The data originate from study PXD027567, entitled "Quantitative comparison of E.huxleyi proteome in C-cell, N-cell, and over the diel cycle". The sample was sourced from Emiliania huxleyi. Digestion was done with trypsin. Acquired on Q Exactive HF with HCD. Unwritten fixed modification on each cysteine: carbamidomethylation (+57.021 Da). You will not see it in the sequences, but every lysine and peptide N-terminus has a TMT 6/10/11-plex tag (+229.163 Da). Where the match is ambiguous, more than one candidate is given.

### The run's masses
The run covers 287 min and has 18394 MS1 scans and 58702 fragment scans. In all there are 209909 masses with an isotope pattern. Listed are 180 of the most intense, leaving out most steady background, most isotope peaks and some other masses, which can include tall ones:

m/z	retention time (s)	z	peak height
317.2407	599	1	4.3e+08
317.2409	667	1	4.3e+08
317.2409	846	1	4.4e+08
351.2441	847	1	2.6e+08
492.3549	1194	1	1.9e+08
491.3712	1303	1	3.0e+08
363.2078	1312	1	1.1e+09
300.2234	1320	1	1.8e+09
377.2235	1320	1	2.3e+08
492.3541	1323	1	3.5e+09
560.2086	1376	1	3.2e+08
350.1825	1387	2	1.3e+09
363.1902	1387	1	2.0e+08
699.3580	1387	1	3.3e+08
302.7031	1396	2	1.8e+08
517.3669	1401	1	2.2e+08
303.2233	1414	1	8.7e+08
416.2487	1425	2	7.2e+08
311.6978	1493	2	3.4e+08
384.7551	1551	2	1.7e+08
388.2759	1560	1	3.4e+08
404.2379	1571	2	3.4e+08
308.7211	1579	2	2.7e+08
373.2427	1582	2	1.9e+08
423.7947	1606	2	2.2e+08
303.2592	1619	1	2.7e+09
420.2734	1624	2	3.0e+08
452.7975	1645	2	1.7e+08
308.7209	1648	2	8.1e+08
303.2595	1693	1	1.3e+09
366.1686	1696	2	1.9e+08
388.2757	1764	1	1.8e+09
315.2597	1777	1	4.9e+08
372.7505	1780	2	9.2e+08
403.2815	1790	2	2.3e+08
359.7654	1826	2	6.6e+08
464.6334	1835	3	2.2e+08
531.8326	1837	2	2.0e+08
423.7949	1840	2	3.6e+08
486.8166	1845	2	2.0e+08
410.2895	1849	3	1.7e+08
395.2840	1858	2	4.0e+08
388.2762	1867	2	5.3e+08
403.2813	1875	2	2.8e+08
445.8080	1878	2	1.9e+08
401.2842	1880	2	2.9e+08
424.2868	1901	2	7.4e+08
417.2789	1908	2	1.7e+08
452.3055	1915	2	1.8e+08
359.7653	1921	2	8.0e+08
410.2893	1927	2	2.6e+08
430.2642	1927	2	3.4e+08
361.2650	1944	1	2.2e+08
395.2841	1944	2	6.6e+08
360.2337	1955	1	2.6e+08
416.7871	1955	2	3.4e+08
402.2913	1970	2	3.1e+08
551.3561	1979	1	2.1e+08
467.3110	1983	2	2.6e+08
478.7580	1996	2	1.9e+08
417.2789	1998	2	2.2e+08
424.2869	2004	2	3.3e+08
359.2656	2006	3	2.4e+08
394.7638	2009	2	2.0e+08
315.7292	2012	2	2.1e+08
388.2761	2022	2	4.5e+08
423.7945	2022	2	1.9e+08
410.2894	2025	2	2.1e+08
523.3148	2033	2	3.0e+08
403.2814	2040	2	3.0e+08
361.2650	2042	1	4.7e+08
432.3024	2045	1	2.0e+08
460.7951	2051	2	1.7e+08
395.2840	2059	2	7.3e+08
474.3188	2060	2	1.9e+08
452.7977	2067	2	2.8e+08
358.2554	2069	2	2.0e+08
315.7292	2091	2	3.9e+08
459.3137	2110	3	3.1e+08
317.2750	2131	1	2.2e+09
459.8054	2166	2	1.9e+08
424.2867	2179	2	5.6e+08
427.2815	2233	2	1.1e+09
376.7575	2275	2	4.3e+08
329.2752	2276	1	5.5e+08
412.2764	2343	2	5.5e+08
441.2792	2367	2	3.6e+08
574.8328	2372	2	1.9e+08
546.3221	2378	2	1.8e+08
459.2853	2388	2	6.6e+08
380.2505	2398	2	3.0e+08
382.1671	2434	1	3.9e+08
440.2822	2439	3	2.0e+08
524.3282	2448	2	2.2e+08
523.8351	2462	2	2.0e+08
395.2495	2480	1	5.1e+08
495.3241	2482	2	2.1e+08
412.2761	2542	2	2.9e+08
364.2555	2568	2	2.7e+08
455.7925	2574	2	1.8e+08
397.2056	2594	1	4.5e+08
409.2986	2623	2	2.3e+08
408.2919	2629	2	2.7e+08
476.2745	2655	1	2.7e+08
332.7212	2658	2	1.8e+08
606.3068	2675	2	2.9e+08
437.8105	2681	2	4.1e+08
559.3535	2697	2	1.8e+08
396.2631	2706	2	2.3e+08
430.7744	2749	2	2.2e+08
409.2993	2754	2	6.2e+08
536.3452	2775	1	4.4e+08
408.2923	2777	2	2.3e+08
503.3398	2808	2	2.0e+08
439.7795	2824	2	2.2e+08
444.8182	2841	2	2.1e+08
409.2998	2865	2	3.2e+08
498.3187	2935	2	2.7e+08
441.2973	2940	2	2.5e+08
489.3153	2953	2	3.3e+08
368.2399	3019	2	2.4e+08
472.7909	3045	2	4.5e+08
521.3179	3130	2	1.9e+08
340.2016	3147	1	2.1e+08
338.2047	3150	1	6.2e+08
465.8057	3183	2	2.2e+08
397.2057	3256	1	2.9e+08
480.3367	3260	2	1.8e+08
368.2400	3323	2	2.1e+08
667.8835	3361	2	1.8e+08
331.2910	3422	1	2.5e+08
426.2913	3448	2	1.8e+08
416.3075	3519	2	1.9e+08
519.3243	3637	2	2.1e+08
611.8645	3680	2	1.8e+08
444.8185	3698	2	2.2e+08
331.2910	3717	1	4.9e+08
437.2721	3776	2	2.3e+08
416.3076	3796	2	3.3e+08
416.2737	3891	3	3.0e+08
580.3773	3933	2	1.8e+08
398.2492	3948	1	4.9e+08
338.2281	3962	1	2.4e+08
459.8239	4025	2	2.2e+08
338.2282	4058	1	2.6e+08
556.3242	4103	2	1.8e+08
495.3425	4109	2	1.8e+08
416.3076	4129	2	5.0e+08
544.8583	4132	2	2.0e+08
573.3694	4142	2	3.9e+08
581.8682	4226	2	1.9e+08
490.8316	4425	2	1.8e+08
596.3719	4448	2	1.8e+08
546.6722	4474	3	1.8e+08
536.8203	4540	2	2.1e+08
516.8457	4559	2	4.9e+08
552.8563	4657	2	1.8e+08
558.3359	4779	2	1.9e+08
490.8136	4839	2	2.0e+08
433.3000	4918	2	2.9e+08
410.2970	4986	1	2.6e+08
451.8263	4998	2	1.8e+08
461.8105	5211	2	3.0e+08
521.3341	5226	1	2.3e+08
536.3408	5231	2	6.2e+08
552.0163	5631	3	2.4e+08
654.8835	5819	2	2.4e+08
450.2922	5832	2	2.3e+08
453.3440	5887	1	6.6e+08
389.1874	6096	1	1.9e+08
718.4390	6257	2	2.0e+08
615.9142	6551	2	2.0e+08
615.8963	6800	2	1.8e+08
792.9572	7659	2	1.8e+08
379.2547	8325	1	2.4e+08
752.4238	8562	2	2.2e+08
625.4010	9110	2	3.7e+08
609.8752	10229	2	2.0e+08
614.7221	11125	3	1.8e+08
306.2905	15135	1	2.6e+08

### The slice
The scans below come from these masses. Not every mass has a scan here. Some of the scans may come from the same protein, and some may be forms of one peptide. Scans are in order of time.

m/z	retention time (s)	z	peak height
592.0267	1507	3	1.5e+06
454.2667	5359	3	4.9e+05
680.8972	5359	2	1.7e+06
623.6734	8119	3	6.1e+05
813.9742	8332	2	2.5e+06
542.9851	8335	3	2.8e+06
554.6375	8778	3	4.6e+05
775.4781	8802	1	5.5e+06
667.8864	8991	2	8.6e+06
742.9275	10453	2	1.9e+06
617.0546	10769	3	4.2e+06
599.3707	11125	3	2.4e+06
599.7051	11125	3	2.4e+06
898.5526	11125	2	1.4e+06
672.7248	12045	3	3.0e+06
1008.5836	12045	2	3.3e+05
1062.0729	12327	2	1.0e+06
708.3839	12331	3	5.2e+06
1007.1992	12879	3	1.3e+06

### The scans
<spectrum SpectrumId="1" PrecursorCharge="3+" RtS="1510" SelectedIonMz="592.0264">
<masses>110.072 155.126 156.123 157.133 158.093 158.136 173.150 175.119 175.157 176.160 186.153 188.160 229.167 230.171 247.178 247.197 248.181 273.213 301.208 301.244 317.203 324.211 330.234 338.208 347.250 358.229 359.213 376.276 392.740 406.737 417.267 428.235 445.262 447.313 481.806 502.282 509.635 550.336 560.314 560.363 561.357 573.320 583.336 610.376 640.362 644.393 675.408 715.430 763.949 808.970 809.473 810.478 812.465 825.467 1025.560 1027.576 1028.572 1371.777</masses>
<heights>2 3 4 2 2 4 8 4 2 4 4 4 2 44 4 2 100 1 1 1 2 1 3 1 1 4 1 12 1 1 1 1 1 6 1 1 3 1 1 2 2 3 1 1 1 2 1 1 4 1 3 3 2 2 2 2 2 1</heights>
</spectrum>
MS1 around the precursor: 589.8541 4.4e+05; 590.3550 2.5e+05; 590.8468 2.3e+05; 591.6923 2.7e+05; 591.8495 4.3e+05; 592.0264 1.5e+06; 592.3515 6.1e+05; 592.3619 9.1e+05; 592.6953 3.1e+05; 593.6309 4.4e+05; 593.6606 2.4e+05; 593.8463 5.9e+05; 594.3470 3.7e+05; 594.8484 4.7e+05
Top candidate: unassigned

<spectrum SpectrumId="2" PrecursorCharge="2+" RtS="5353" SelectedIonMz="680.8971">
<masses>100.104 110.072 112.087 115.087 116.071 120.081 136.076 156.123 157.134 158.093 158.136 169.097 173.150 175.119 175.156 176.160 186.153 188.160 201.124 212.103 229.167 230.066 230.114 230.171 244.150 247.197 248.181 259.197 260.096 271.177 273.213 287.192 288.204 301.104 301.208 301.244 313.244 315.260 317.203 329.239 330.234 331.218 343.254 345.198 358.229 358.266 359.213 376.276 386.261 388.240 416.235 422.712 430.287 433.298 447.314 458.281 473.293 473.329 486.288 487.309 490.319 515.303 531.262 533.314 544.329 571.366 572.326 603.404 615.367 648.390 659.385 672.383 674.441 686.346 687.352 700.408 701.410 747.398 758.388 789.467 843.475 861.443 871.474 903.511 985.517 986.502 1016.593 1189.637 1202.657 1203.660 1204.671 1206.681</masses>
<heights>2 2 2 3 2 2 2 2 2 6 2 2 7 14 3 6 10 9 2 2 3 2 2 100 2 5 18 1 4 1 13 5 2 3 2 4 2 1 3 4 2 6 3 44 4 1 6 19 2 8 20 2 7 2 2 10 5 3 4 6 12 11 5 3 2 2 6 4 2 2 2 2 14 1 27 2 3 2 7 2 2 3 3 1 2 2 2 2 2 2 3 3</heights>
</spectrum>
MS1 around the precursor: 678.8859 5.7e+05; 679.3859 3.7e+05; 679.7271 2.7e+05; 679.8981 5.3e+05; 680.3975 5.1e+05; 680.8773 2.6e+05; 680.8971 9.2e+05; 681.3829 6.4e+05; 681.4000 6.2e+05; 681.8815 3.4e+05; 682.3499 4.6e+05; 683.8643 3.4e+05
Top candidate: DLNDAINK (prob. 99%)
Source protein: Pre-mRNA-splicing factor ISY1 (EMIHUDRAFT_46228, R1DQF7)
Annotation: 230.171 is intact tag, 317.203 is a1, 345.198 is b1, 358.266 is y1-H2O, 376.276 is y1, 430.287 is a2, 458.281 is b2, 473.293 is y2-NH3, 490.319 is y2, 544.329 is a3, 572.326 is b3, 603.404 is y3, 672.383 is precursor-NH3 2+, 674.441 is y4, 687.352 is b4, 758.388 is b5, 789.467 is y5, 843.475 is a6, 871.474 is b6, 903.511 is y6, 985.517 is b7, 1016.593 is y7

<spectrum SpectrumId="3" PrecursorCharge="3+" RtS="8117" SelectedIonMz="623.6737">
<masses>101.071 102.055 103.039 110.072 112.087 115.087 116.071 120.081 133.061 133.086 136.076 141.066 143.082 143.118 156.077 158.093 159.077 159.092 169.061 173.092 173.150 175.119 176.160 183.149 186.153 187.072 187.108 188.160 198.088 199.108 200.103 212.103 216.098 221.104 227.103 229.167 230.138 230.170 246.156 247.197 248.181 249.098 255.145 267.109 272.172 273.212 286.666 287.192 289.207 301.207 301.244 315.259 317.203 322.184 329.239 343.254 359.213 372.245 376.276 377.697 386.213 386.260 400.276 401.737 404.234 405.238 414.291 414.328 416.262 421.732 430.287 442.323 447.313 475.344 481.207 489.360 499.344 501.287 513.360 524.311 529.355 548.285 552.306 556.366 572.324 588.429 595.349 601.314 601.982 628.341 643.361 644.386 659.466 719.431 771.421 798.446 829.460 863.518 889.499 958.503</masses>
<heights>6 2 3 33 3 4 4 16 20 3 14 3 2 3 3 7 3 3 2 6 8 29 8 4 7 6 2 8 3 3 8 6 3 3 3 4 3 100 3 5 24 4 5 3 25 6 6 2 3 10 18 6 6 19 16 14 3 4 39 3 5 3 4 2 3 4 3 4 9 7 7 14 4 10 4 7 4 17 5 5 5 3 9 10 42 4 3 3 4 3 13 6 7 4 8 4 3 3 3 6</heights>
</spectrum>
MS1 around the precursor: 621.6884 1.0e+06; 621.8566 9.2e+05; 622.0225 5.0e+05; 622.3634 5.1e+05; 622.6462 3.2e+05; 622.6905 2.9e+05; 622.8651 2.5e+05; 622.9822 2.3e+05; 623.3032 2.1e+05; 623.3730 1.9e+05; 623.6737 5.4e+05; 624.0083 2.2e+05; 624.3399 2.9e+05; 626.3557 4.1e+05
Top candidate: AAEAAQAASAGLNLEPR (prob. 99%)
Source protein: Uncharacterized protein (EHUX00137_LOCUS19753, A0A7S3SFE0)
Annotation: 101.071 is immonium Q, 102.055 is immonium E, 112.087 is immonium R-NH3, 158.093 is y1-NH3, 175.119 is y1, 198.088 is int. SAG-H2O, 216.098 is int. SAG, 230.170 is intact tag, 255.145 is y2-NH3, 272.172 is y2, 273.212 is a1, 301.207 is b1, 372.245 is b2, 501.287 is b3, 572.324 is b4, 628.341 is y5, 643.361 is b5, 771.421 is b6, 798.446 is y7

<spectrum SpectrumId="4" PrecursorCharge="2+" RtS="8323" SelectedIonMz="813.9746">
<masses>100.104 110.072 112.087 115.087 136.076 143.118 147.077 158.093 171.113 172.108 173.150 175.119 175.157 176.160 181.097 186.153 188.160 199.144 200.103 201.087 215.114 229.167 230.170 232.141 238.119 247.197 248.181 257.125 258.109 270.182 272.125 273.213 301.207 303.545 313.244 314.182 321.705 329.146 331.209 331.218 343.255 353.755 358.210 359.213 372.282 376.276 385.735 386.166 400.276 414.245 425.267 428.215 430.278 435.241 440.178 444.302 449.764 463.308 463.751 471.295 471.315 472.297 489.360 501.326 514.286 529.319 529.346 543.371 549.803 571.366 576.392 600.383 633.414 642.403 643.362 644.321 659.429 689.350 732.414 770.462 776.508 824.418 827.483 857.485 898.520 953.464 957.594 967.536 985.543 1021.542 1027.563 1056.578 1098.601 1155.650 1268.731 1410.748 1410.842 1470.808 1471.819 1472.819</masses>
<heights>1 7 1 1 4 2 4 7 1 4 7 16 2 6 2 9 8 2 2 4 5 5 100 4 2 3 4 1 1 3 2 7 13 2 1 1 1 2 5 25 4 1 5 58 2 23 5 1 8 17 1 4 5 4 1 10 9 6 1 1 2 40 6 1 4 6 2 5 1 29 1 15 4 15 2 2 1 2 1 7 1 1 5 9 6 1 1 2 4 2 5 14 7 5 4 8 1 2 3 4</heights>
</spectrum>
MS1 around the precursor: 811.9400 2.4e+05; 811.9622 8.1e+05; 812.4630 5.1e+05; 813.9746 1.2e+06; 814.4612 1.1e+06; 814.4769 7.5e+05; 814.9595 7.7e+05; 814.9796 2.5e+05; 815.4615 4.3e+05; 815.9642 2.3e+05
Top candidate: ELVAQGAEAVVVGR (prob. 99%)
Source protein: Uncharacterized protein (EHUX00137_LOCUS27147, A0A7S3WLP2)
Annotation: 112.087 is immonium R-NH3, 143.118 is int. VA-CO, 158.093 is y1-NH3, 171.113 is int. VA, 172.108 is int. AQ-CO, 175.119 is y1, 199.144 is int. VV, 200.103 is int. AQ, 201.087 is int. AE, 215.114 is y2-NH3, 230.170 is intact tag, 232.141 is y2, 257.125 is int. AQG, 258.109 is int. GAE, 270.182 is int. AVV, 272.125 is int. AEA, 314.182 is y3-NH3, 329.146 is int. GAEA, 331.209 is y3, 331.218 is a1, 359.213 is b1, 386.166 is int. QGAE, 430.278 is y4, 444.302 is a2, 472.297 is b2, 529.346 is y5, 543.371 is a3, 571.366 is b3, 600.383 is y6, 642.403 is b4, 770.462 is b5, 827.483 is b6, 857.485 is y9, 898.520 is b7, 967.536 is y10-H2O, 985.543 is y10, 1027.563 is b8, 1056.578 is y11, 1098.601 is b9, 1155.650 is y12, 1268.731 is y13
Probable second peptide in the scan: AVECYTSVLK (2+), giving 376.276 is y1, 400.276 is b2, 489.360 is y2, 529.319 is b3, 689.350 is b4, 776.508 is y5, 953.464 is b6

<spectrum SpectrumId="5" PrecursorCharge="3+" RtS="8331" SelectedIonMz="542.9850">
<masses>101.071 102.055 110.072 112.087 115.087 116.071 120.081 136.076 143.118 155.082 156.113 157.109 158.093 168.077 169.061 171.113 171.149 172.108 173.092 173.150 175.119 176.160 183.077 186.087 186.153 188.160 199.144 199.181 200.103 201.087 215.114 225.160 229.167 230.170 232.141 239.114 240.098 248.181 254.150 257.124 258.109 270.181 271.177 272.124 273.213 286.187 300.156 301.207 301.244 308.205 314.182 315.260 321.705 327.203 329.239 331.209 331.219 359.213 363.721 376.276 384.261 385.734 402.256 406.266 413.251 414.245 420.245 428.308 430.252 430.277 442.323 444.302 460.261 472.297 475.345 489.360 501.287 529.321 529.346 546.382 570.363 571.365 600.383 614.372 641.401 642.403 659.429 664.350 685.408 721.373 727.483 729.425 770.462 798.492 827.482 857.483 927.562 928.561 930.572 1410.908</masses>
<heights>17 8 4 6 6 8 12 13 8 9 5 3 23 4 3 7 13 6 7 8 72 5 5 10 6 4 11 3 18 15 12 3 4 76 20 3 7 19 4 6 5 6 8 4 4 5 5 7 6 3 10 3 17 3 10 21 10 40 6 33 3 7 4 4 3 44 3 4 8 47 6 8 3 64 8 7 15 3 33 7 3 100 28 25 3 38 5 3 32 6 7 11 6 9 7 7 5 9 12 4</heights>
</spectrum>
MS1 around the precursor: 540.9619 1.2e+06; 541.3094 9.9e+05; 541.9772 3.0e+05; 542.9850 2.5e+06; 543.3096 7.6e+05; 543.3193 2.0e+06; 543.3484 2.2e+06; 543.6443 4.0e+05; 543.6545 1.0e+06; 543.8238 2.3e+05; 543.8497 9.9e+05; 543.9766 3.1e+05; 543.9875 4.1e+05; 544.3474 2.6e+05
The same neutral mass as scan 4, in a different charge state and at about the same time. The peaks in common include scan 4's b6, y1, y2, y3, y4, y5, y6 and y9.
Top candidate: ELVAQGAEAVVVGR (prob. 99%)
Source protein: Uncharacterized protein (EHUX00137_LOCUS27147, A0A7S3WLP2)
Annotation: 101.071 is immonium Q, 102.055 is immonium E, 112.087 is immonium R-NH3, 143.118 is int. VA-CO, 157.109 is y1-H2O, 158.093 is y1-NH3, 171.113 is int. VA, 171.149 is int. VV-CO, 172.108 is int. AQ-CO, 173.092 is int. AE-CO, 175.119 is y1, 183.077 is int. AE-H2O, 186.087 is int. QG, 199.144 is int. VV, 200.103 is int. AQ, 201.087 is int. AE, 215.114 is y2-NH3, 230.170 is intact tag, 232.141 is y2, 240.098 is int. GAE-H2O, 257.124 is int. AQG, 258.109 is int. GAE, 270.181 is int. AVV, 272.124 is int. AEA, 300.156 is int. EAV, 314.182 is y3-NH3, 331.209 is y3, 331.219 is a1, 359.213 is b1, 413.251 is y4-NH3, 420.245 is y9-H2O 2+, 430.277 is y4, 444.302 is a2, 472.297 is b2, 529.346 is y5, 571.365 is b3, 600.383 is y6, 642.403 is b4, 729.425 is y7, 770.462 is b5, 827.482 is b6, 857.483 is y9

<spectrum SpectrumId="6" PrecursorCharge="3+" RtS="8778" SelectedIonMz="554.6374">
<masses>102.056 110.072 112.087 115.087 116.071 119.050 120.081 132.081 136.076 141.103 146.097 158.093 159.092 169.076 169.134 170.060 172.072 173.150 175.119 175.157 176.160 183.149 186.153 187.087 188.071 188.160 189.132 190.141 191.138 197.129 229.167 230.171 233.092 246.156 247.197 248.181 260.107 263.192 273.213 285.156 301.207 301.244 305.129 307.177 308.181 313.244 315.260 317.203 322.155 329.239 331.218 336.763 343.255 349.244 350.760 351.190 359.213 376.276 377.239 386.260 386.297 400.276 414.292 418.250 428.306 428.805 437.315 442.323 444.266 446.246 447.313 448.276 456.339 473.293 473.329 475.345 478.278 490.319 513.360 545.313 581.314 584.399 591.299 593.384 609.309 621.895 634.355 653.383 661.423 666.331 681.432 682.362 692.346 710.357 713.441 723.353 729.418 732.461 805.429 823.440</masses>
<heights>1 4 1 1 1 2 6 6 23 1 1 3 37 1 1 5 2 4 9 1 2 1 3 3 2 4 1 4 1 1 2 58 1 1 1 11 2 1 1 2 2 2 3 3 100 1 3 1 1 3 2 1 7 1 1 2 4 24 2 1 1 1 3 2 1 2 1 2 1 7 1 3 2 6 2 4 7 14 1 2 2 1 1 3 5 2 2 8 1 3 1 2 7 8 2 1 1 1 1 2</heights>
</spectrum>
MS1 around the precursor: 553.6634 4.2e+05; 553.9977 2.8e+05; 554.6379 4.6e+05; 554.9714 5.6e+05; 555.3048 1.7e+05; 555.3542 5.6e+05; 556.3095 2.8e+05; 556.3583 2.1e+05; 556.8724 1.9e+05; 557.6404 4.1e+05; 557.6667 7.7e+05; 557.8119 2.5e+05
Top candidate: none found

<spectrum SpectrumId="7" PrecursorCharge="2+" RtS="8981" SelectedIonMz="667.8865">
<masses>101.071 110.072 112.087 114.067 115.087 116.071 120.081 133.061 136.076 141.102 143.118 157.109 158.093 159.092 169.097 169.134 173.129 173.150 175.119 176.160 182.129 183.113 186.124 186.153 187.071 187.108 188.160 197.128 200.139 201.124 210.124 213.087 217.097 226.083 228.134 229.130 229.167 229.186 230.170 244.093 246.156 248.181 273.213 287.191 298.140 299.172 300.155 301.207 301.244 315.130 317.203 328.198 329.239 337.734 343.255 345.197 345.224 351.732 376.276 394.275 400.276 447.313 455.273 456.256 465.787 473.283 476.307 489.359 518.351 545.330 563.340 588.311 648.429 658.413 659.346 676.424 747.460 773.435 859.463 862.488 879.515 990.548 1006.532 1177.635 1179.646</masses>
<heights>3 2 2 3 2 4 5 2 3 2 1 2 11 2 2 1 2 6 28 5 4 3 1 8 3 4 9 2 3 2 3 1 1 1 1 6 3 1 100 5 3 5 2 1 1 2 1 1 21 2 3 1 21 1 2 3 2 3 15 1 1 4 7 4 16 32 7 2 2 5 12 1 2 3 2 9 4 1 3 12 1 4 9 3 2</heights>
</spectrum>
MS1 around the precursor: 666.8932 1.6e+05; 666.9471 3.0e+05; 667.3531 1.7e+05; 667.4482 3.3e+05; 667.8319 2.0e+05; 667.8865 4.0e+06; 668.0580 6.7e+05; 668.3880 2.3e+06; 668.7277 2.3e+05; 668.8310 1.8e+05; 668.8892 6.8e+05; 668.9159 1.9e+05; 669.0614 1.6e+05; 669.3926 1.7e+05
Top candidate: VFSLADQVAR (prob. 99%)
Source protein: Uncharacterized protein (EHUX00137_LOCUS27147, A0A7S3WLP2)
Annotation: 101.071 is immonium Q, 112.087 is immonium R-NH3, 120.081 is immonium F, 157.109 is y1-H2O, 158.093 is y1-NH3, 173.129 is int. SL-CO, 175.119 is y1, 183.113 is int. SL-H2O, 187.071 is int. AD, 200.139 is int. QV-CO, 201.124 is int. SL, 228.134 is int. QV, 229.130 is y2-NH3, 230.170 is intact tag, 244.093 is int. DQ, 246.156 is y2, 299.172 is int. QVA, 300.155 is int. LAD, 301.244 is a1, 315.130 is int. ADQ, 328.198 is y3-NH3, 329.239 is b1, 345.224 is y3, 455.273 is y4-H2O, 456.256 is y4-NH3, 473.283 is y4, 476.307 is b2, 545.330 is b3-H2O, 563.340 is b3, 588.311 is y5, 648.429 is a4, 658.413 is b4-H2O, 659.346 is y6, 676.424 is b4, 747.460 is b5, 859.463 is y8, 862.488 is b6, 990.548 is b7, 1006.532 is y9

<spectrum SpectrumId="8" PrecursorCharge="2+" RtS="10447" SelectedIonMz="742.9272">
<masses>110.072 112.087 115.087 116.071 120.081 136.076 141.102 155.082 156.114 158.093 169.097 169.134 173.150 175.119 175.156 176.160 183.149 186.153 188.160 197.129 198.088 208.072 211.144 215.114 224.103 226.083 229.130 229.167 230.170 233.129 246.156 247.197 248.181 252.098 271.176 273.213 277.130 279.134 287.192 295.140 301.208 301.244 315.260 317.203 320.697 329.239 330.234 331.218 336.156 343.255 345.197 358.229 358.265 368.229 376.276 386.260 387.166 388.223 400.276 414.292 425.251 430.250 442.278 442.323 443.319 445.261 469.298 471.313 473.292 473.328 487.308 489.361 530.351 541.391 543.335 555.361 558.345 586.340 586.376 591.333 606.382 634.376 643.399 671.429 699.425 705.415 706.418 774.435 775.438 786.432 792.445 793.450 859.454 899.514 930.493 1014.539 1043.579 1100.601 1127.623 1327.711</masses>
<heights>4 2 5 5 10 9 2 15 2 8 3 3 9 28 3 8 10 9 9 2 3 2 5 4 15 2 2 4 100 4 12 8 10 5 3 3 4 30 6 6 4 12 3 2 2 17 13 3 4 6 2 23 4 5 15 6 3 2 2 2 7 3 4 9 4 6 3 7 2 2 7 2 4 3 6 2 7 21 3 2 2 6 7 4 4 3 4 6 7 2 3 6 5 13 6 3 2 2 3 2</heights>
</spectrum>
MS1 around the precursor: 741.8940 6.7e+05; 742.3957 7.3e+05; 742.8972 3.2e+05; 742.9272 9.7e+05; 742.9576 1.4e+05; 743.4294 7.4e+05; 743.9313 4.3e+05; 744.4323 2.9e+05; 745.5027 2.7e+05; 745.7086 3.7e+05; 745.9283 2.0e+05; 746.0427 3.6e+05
Top candidate: QIDICALGPLR (prob. 99%)
Source protein: Uncharacterized protein (EHUX00137_LOCUS27147, A0A7S3WLP2)
Annotation: 112.087 is immonium R-NH3, 158.093 is y1-NH3, 175.119 is y1, 230.170 is intact tag, 271.176 is y2-NH3, 330.234 is a1, 358.229 is b1, 368.229 is y3-NH3, 425.251 is y4-NH3, 442.278 is y4, 443.319 is a2, 471.313 is b2, 555.361 is y5, 558.345 is a3, 586.340 is b3, 671.429 is a4, 699.425 is b4, 786.432 is y7, 859.454 is b5, 899.514 is y8, 930.493 is b6, 1014.539 is y9, 1043.579 is b7, 1100.601 is b8, 1127.623 is y10

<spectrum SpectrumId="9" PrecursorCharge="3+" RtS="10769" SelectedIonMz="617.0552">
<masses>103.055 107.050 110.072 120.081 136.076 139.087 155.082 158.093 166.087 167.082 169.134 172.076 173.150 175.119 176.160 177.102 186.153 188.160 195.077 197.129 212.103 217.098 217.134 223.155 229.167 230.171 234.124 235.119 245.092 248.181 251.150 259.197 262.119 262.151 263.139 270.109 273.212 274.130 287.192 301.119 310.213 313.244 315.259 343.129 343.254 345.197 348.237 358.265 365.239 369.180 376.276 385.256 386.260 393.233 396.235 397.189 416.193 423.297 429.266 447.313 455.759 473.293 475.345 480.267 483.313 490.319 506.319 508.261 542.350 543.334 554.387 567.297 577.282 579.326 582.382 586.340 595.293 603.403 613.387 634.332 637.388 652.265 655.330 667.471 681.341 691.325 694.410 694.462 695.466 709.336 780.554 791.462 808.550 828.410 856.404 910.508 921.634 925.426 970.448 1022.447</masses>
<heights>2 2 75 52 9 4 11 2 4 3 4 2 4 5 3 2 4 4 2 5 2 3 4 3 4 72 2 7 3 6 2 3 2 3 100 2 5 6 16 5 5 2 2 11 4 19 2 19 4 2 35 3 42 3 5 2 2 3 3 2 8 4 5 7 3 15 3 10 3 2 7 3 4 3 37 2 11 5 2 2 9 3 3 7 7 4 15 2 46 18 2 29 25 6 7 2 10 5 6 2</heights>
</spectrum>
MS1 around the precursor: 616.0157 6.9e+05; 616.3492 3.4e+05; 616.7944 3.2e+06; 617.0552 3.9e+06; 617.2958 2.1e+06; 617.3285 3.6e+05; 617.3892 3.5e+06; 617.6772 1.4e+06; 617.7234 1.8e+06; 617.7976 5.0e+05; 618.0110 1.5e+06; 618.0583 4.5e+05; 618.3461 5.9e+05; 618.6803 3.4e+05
Top candidate: GVPVLLLHPGFNK (prob. 99%)
Source protein: Uncharacterized protein (EHUX00137_LOCUS27147, A0A7S3WLP2)
Annotation: 110.072 is immonium H, 120.081 is immonium F, 155.082 is int. PG, 169.134 is int. VP-CO, 197.129 is int. VP, 223.155 is int. LH-CO, 230.171 is intact tag, 234.124 is int. FN-CO, 235.119 is int. HP, 251.150 is int. LH, 259.197 is a1, 262.119 is int. FN, 287.192 is b1, 310.213 is int. PVL, 358.265 is a2, 376.276 is y1, 386.260 is b2, 396.235 is y5 2+, 416.193 is int. PGFN, 423.297 is int. PVLL, 473.293 is y2-NH3, 483.313 is b3, 490.319 is y2, 554.387 is a4, 582.382 is b4, 637.388 is y3, 667.471 is a5, 694.410 is y4, 695.466 is b5, 780.554 is a6, 791.462 is y5, 808.550 is b6, 921.634 is b7

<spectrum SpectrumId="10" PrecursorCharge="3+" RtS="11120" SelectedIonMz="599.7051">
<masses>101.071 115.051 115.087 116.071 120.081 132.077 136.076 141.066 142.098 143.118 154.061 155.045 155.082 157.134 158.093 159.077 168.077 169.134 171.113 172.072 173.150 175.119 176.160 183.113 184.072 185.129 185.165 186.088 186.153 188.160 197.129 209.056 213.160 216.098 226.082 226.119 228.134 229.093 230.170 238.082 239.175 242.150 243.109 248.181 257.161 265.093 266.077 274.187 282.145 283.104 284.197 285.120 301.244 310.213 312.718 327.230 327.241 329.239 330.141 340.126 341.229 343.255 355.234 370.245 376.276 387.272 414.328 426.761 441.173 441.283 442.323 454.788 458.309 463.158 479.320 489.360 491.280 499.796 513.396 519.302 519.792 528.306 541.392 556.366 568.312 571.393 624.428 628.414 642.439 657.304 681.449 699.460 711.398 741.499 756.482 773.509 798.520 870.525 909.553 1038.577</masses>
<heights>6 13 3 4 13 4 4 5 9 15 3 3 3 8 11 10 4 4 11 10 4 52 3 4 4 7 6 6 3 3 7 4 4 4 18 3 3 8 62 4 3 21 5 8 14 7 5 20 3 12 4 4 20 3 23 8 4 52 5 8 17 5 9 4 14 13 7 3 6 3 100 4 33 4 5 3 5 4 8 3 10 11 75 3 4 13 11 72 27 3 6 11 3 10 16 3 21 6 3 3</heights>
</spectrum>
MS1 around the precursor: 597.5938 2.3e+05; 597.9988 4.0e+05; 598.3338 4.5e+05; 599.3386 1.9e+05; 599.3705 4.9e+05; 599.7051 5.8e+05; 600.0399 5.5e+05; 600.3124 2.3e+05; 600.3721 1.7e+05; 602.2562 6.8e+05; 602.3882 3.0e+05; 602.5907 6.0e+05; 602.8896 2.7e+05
Top candidate: VLVTGGNQGLGLAIVR at M+1 (prob. 99%)
Source protein: Uncharacterized protein (EHUX00137_LOCUS27147, A0A7S3WLP2)
Annotation: 101.071 is immonium Q, 115.051 is int. GG, 141.066 is int. TG-H2O, 143.118 is int. GL-CO, 157.134 is int. LA-CO, 158.093 is y1-NH3, 159.077 is int. TG, 171.113 is int. GL, 172.072 is int. GN, 175.119 is y1, 185.129 is int. LA, 185.165 is int. LV-CO, 186.088 is int. QG, 213.160 is int. LV, 216.098 is int. TGG, 228.134 is int. GLG, 229.093 is int. GGN, 230.170 is intact tag, 242.150 is int. GLA, 243.109 is int. NQ, 257.161 is y2-NH3, 274.187 is y2, 284.197 is int. LGL, 301.244 is a1, 329.239 is b1, 330.141 is int. TGGN, 355.234 is int. LGLA, 370.245 is y3-NH3, 387.272 is y3, 414.328 is a2, 441.283 is y4-NH3, 442.323 is b2, 458.309 is y4, 513.396 is a3, 541.392 is b3, 571.393 is y5, 624.428 is b4-H2O, 628.414 is y6, 642.439 is b4, 681.449 is b5-H2O, 699.460 is b5, 741.499 is y7, 756.482 is b6, 798.520 is y8, 870.525 is b7, 909.553 is y9-NH3, 1038.577 is b9-NH3

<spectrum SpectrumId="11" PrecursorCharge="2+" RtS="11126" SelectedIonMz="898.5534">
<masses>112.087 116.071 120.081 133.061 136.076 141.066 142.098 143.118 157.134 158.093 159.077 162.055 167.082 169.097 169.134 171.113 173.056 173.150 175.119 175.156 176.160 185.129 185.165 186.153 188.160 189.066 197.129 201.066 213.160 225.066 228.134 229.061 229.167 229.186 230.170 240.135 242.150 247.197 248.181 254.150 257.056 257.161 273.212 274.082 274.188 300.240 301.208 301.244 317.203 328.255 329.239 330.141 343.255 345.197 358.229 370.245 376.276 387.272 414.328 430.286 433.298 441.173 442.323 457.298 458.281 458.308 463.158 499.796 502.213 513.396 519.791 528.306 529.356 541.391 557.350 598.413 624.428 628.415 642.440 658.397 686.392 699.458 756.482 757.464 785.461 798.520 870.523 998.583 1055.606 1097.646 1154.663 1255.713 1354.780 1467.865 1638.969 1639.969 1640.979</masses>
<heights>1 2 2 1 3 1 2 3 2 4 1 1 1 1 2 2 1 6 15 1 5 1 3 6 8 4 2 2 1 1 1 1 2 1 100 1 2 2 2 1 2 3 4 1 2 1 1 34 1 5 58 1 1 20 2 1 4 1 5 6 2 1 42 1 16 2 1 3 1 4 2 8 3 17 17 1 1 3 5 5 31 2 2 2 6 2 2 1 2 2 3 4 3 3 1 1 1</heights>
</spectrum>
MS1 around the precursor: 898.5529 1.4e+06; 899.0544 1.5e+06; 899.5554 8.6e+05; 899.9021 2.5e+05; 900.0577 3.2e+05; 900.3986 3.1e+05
Top candidate: VLVTGGNQGLGLAIVR (prob. 99%)
Source protein: Uncharacterized protein (EHUX00137_LOCUS27147, A0A7S3WLP2)
Annotation: 112.087 is immonium R-NH3, 141.066 is int. TG-H2O, 143.118 is int. GL-CO, 157.134 is int. LA-CO, 158.093 is y1-NH3, 159.077 is int. TG, 171.113 is int. GL, 175.119 is y1, 185.129 is int. LA, 185.165 is int. LV-CO, 213.160 is int. LV, 228.134 is int. GLG, 230.170 is intact tag, 242.150 is int. GLA, 257.161 is y2-NH3, 274.188 is y2, 301.244 is a1, 329.239 is b1, 330.141 is int. TGGN, 370.245 is y3-NH3, 387.272 is y3, 414.328 is a2, 442.323 is b2, 458.308 is y4, 513.396 is a3, 541.391 is b3, 624.428 is b4-H2O, 628.415 is y6, 642.440 is b4, 699.458 is b5, 756.482 is b6, 798.520 is y8, 870.523 is b7, 998.583 is b8, 1055.606 is b9, 1097.646 is y11, 1154.663 is y12, 1255.713 is y13, 1354.780 is y14, 1467.865 is y15

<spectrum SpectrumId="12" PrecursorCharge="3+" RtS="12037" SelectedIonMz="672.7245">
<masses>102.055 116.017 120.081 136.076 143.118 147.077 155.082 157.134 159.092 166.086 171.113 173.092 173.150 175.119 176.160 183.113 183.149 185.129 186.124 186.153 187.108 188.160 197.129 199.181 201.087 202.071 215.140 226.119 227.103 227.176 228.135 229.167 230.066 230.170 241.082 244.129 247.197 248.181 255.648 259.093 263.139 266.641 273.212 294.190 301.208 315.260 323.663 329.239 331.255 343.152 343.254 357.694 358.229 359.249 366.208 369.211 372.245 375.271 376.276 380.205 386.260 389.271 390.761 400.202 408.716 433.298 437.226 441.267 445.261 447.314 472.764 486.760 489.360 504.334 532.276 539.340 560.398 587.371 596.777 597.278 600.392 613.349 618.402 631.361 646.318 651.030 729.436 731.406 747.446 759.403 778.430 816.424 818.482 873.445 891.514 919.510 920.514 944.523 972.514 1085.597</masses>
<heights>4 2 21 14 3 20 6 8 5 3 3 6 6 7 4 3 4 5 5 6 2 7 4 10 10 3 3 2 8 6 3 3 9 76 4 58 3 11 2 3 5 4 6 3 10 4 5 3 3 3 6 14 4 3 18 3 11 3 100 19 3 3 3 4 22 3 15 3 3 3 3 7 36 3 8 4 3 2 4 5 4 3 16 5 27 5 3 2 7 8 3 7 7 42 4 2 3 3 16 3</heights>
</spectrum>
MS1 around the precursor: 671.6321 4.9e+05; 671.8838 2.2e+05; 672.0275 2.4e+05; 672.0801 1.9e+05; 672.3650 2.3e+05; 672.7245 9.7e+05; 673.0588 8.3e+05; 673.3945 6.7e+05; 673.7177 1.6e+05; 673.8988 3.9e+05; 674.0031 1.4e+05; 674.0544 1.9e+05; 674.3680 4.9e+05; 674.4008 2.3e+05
Top candidate: AACNIGGVLLAEELK (prob. 99%)
Source protein: Uncharacterized protein (EHUX00137_LOCUS27147, A0A7S3WLP2)
Annotation: 102.055 is immonium E, 228.135 is int. IGG, 230.170 is intact tag, 273.212 is a1, 301.208 is b1, 359.249 is y1-NH3, 372.245 is b2, 376.276 is y1, 489.360 is y2, 532.276 is b3, 600.392 is y3-H2O, 618.402 is y3, 646.318 is b4, 729.436 is y4-H2O, 731.406 is a5, 747.446 is y4, 759.403 is b5, 816.424 is b6, 818.482 is y5, 873.445 is b7, 944.523 is a8, 972.514 is b8, 1085.597 is b9

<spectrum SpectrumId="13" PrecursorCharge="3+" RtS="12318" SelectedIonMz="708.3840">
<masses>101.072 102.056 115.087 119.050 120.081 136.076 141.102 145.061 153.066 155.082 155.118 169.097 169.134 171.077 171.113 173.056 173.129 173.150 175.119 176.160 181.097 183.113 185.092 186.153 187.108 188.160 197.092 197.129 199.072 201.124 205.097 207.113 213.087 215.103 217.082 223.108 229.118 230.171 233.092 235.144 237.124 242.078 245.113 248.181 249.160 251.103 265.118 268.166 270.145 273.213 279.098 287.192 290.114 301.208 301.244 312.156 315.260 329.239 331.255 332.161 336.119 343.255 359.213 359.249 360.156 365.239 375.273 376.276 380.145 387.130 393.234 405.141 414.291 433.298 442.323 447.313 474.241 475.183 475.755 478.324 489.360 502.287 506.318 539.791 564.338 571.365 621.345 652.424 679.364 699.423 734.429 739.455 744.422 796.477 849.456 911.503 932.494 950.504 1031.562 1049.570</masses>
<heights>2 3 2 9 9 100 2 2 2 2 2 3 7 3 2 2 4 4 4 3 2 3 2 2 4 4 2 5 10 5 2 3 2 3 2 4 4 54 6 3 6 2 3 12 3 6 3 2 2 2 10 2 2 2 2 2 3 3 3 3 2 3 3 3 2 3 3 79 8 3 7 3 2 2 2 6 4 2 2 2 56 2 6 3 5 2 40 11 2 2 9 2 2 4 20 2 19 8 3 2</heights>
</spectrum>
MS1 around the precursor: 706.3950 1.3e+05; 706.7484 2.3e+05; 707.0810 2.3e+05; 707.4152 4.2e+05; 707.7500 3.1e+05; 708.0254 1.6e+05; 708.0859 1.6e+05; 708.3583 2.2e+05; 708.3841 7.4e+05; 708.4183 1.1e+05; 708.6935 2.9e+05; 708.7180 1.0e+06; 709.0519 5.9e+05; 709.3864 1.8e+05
Top candidate: YLDIDTVYDGSYLK (prob. 99%)
Source protein: Uncharacterized protein (EHUX00137_LOCUS27147, A0A7S3WLP2)
Annotation: 136.076 is immonium Y, 145.061 is int. GS, 173.056 is int. DG, 173.129 is int. TV-CO, 183.113 is int. TV-H2O, 199.072 is int. DT-H2O, 201.124 is int. TV, 217.082 is int. DT, 223.108 is int. SY-CO, 229.118 is int. LD, 230.171 is intact tag, 233.092 is int. SY-H2O, 251.103 is int. SY, 279.098 is int. YD, 336.119 is int. YDG, 359.249 is y1-NH3, 365.239 is a1, 376.276 is y1, 393.234 is b1, 478.324 is a2, 489.360 is y2, 506.318 is b2, 621.345 is b3, 652.424 is y3, 734.429 is b4, 739.455 is y4, 796.477 is y5, 849.456 is b5, 911.503 is y6, 932.494 is b6-H2O, 950.504 is b6, 1031.562 is b7-H2O, 1049.570 is b7

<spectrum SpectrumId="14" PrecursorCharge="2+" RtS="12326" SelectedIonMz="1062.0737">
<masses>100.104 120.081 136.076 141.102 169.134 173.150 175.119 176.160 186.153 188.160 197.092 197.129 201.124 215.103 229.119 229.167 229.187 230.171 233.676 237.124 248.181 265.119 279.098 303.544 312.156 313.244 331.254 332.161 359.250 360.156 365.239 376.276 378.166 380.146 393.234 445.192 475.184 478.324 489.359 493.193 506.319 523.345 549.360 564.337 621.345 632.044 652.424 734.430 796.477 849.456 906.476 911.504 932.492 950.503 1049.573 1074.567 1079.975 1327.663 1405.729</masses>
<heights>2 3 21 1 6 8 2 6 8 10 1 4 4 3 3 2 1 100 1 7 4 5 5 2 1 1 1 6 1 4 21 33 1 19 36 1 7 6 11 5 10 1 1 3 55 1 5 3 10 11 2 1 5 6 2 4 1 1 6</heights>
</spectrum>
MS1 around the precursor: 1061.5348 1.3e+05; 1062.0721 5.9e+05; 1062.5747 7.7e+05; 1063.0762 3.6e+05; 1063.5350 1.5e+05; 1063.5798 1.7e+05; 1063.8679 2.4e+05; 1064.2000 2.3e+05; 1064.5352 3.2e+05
The same neutral mass as scan 13, in a different charge state and at about the same time. Shared peaks include that scan's b5, b6, b7, y1, y2, y3, y5 and y6.
Top candidate: YLDIDTVYDGSYLK (prob. 99%)
Source protein: Uncharacterized protein (EHUX00137_LOCUS27147, A0A7S3WLP2)
Annotation: 136.076 is immonium Y, 201.124 is int. TV, 229.119 is int. LD, 230.171 is intact tag, 279.098 is int. YD, 359.250 is y1-NH3, 365.239 is a1, 376.276 is y1, 378.166 is int. VYD, 393.234 is b1, 445.192 is int. DIDT, 478.324 is a2, 489.359 is y2, 506.319 is b2, 621.345 is b3, 652.424 is y3, 734.430 is b4, 796.477 is y5, 849.456 is b5, 911.504 is y6, 932.492 is b6-H2O, 950.503 is b6, 1049.573 is b7, 1074.567 is y7, 1327.663 is b9

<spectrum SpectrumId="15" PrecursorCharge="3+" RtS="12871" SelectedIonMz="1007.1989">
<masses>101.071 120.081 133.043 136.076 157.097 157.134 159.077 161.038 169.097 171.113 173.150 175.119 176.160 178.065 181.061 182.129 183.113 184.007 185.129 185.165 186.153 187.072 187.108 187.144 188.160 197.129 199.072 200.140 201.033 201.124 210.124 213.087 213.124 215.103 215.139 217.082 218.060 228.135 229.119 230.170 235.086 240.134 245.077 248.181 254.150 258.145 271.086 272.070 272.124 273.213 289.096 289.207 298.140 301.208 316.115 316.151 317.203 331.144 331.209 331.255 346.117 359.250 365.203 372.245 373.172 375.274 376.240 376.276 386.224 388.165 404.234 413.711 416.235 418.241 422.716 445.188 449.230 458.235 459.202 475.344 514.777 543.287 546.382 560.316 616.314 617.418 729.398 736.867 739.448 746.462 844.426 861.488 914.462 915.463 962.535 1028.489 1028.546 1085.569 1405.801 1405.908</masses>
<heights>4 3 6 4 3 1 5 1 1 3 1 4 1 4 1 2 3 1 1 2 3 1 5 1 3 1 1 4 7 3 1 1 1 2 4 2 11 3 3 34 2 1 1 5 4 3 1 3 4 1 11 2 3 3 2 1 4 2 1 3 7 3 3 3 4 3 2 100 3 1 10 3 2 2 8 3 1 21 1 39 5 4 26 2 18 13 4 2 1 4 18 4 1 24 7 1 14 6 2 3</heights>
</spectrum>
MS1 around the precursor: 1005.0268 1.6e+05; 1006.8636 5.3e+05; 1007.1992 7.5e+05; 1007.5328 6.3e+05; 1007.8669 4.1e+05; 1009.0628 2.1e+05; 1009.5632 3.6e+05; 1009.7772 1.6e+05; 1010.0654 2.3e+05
Top candidate: SSPDLDALGCQVITGVDVTDEAAVK at M+1 (prob. 99%)
Source protein: Uncharacterized protein (EHUX00137_LOCUS27147, A0A7S3WLP2)
Annotation: 101.071 is immonium Q, 133.043 is immonium C(cam), 157.097 is int. GV, 157.134 is int. AL-CO, 159.077 is int. TG, 171.113 is int. LG, 183.113 is int. VT-H2O, 185.129 is int. AL, 187.072 is int. DA, 187.108 is int. VD-CO, 187.144 is int. IT-CO, 197.129 is int. IT-H2O, 199.072 is int. TD-H2O, 200.140 is int. QV-CO, 201.124 is int. VT, 213.087 is int. PD, 215.103 is int. VD, 215.139 is int. IT, 217.082 is int. TD, 218.060 is int. GC, 228.135 is int. QV, 229.119 is int. DL, 230.170 is intact tag, 240.134 is int. TGV-H2O, 245.077 is int. DE, 258.145 is int. TGV, 272.124 is int. GVD, 289.096 is int. CQ, 289.207 is a1, 298.140 is int. DVT-H2O, 316.115 is int. DEA, 316.151 is int. DVT, 317.203 is b1, 331.144 is int. LGC, 346.117 is int. GCQ, 359.250 is y1-NH3, 373.172 is int. TGVD, 376.240 is a2, 376.276 is y1, 386.224 is b2-H2O, 388.165 is int. CQV, 404.234 is b2, 445.188 is int. GCQV, 459.202 is int. LGCQ, 475.344 is y2, 546.382 is y3, 616.314 is b4, 617.418 is y4, 729.398 is b5, 746.462 is y5, 844.426 is b6, 861.488 is y6, 915.463 is b7, 962.535 is y7, 1028.546 is b8, 1085.569 is b9

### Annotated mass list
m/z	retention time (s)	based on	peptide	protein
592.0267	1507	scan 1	unknown	-
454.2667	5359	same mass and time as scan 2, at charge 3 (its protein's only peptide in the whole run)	DLNDAINK	Pre-mRNA-splicing factor ISY1 (R1DQF7) (rests on one peptide)
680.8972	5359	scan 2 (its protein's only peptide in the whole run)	DLNDAINK	Pre-mRNA-splicing factor ISY1 (R1DQF7) (rests on one peptide)
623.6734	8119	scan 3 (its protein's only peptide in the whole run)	AAEAAQAASAGLNLEPR	Uncharacterized protein (A0A7S3SFE0) (rests on one peptide)
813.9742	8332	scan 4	ELVAQGAEAVVVGR	Uncharacterized protein (A0A7S3WLP2)
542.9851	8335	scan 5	ELVAQGAEAVVVGR	Uncharacterized protein (A0A7S3WLP2)
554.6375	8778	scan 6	unknown	-
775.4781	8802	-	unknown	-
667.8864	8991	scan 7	VFSLADQVAR	Uncharacterized protein (A0A7S3WLP2)
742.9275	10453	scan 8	QIDICALGPLR	Uncharacterized protein (A0A7S3WLP2)
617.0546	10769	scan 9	GVPVLLLHPGFNK	Uncharacterized protein (A0A7S3WLP2)
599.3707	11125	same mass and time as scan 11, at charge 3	VLVTGGNQGLGLAIVR	Uncharacterized protein (A0A7S3WLP2)
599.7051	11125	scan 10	VLVTGGNQGLGLAIVR at M+1	Uncharacterized protein (A0A7S3WLP2)
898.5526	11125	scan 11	VLVTGGNQGLGLAIVR	Uncharacterized protein (A0A7S3WLP2)
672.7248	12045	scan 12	AACNIGGVLLAEELK	Uncharacterized protein (A0A7S3WLP2)
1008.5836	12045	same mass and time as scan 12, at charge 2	AACNIGGVLLAEELK	Uncharacterized protein (A0A7S3WLP2)
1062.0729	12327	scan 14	YLDIDTVYDGSYLK	Uncharacterized protein (A0A7S3WLP2)
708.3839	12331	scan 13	YLDIDTVYDGSYLK	Uncharacterized protein (A0A7S3WLP2)
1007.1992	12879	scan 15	SSPDLDALGCQVITGVDVTDEAAVK at M+1	Uncharacterized protein (A0A7S3WLP2)

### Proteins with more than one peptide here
- Scans 4, 5, 7, 8, 9, 10, 11, 12, 13, 14 and 15: 8 peptides of Uncharacterized protein (EHUX00137_LOCUS27147, A0A7S3WLP2). These scans cover residues 54-63, 75-88, 92-121, 123-147, 187-197, 243-257 and 260-272 of its 324 residues.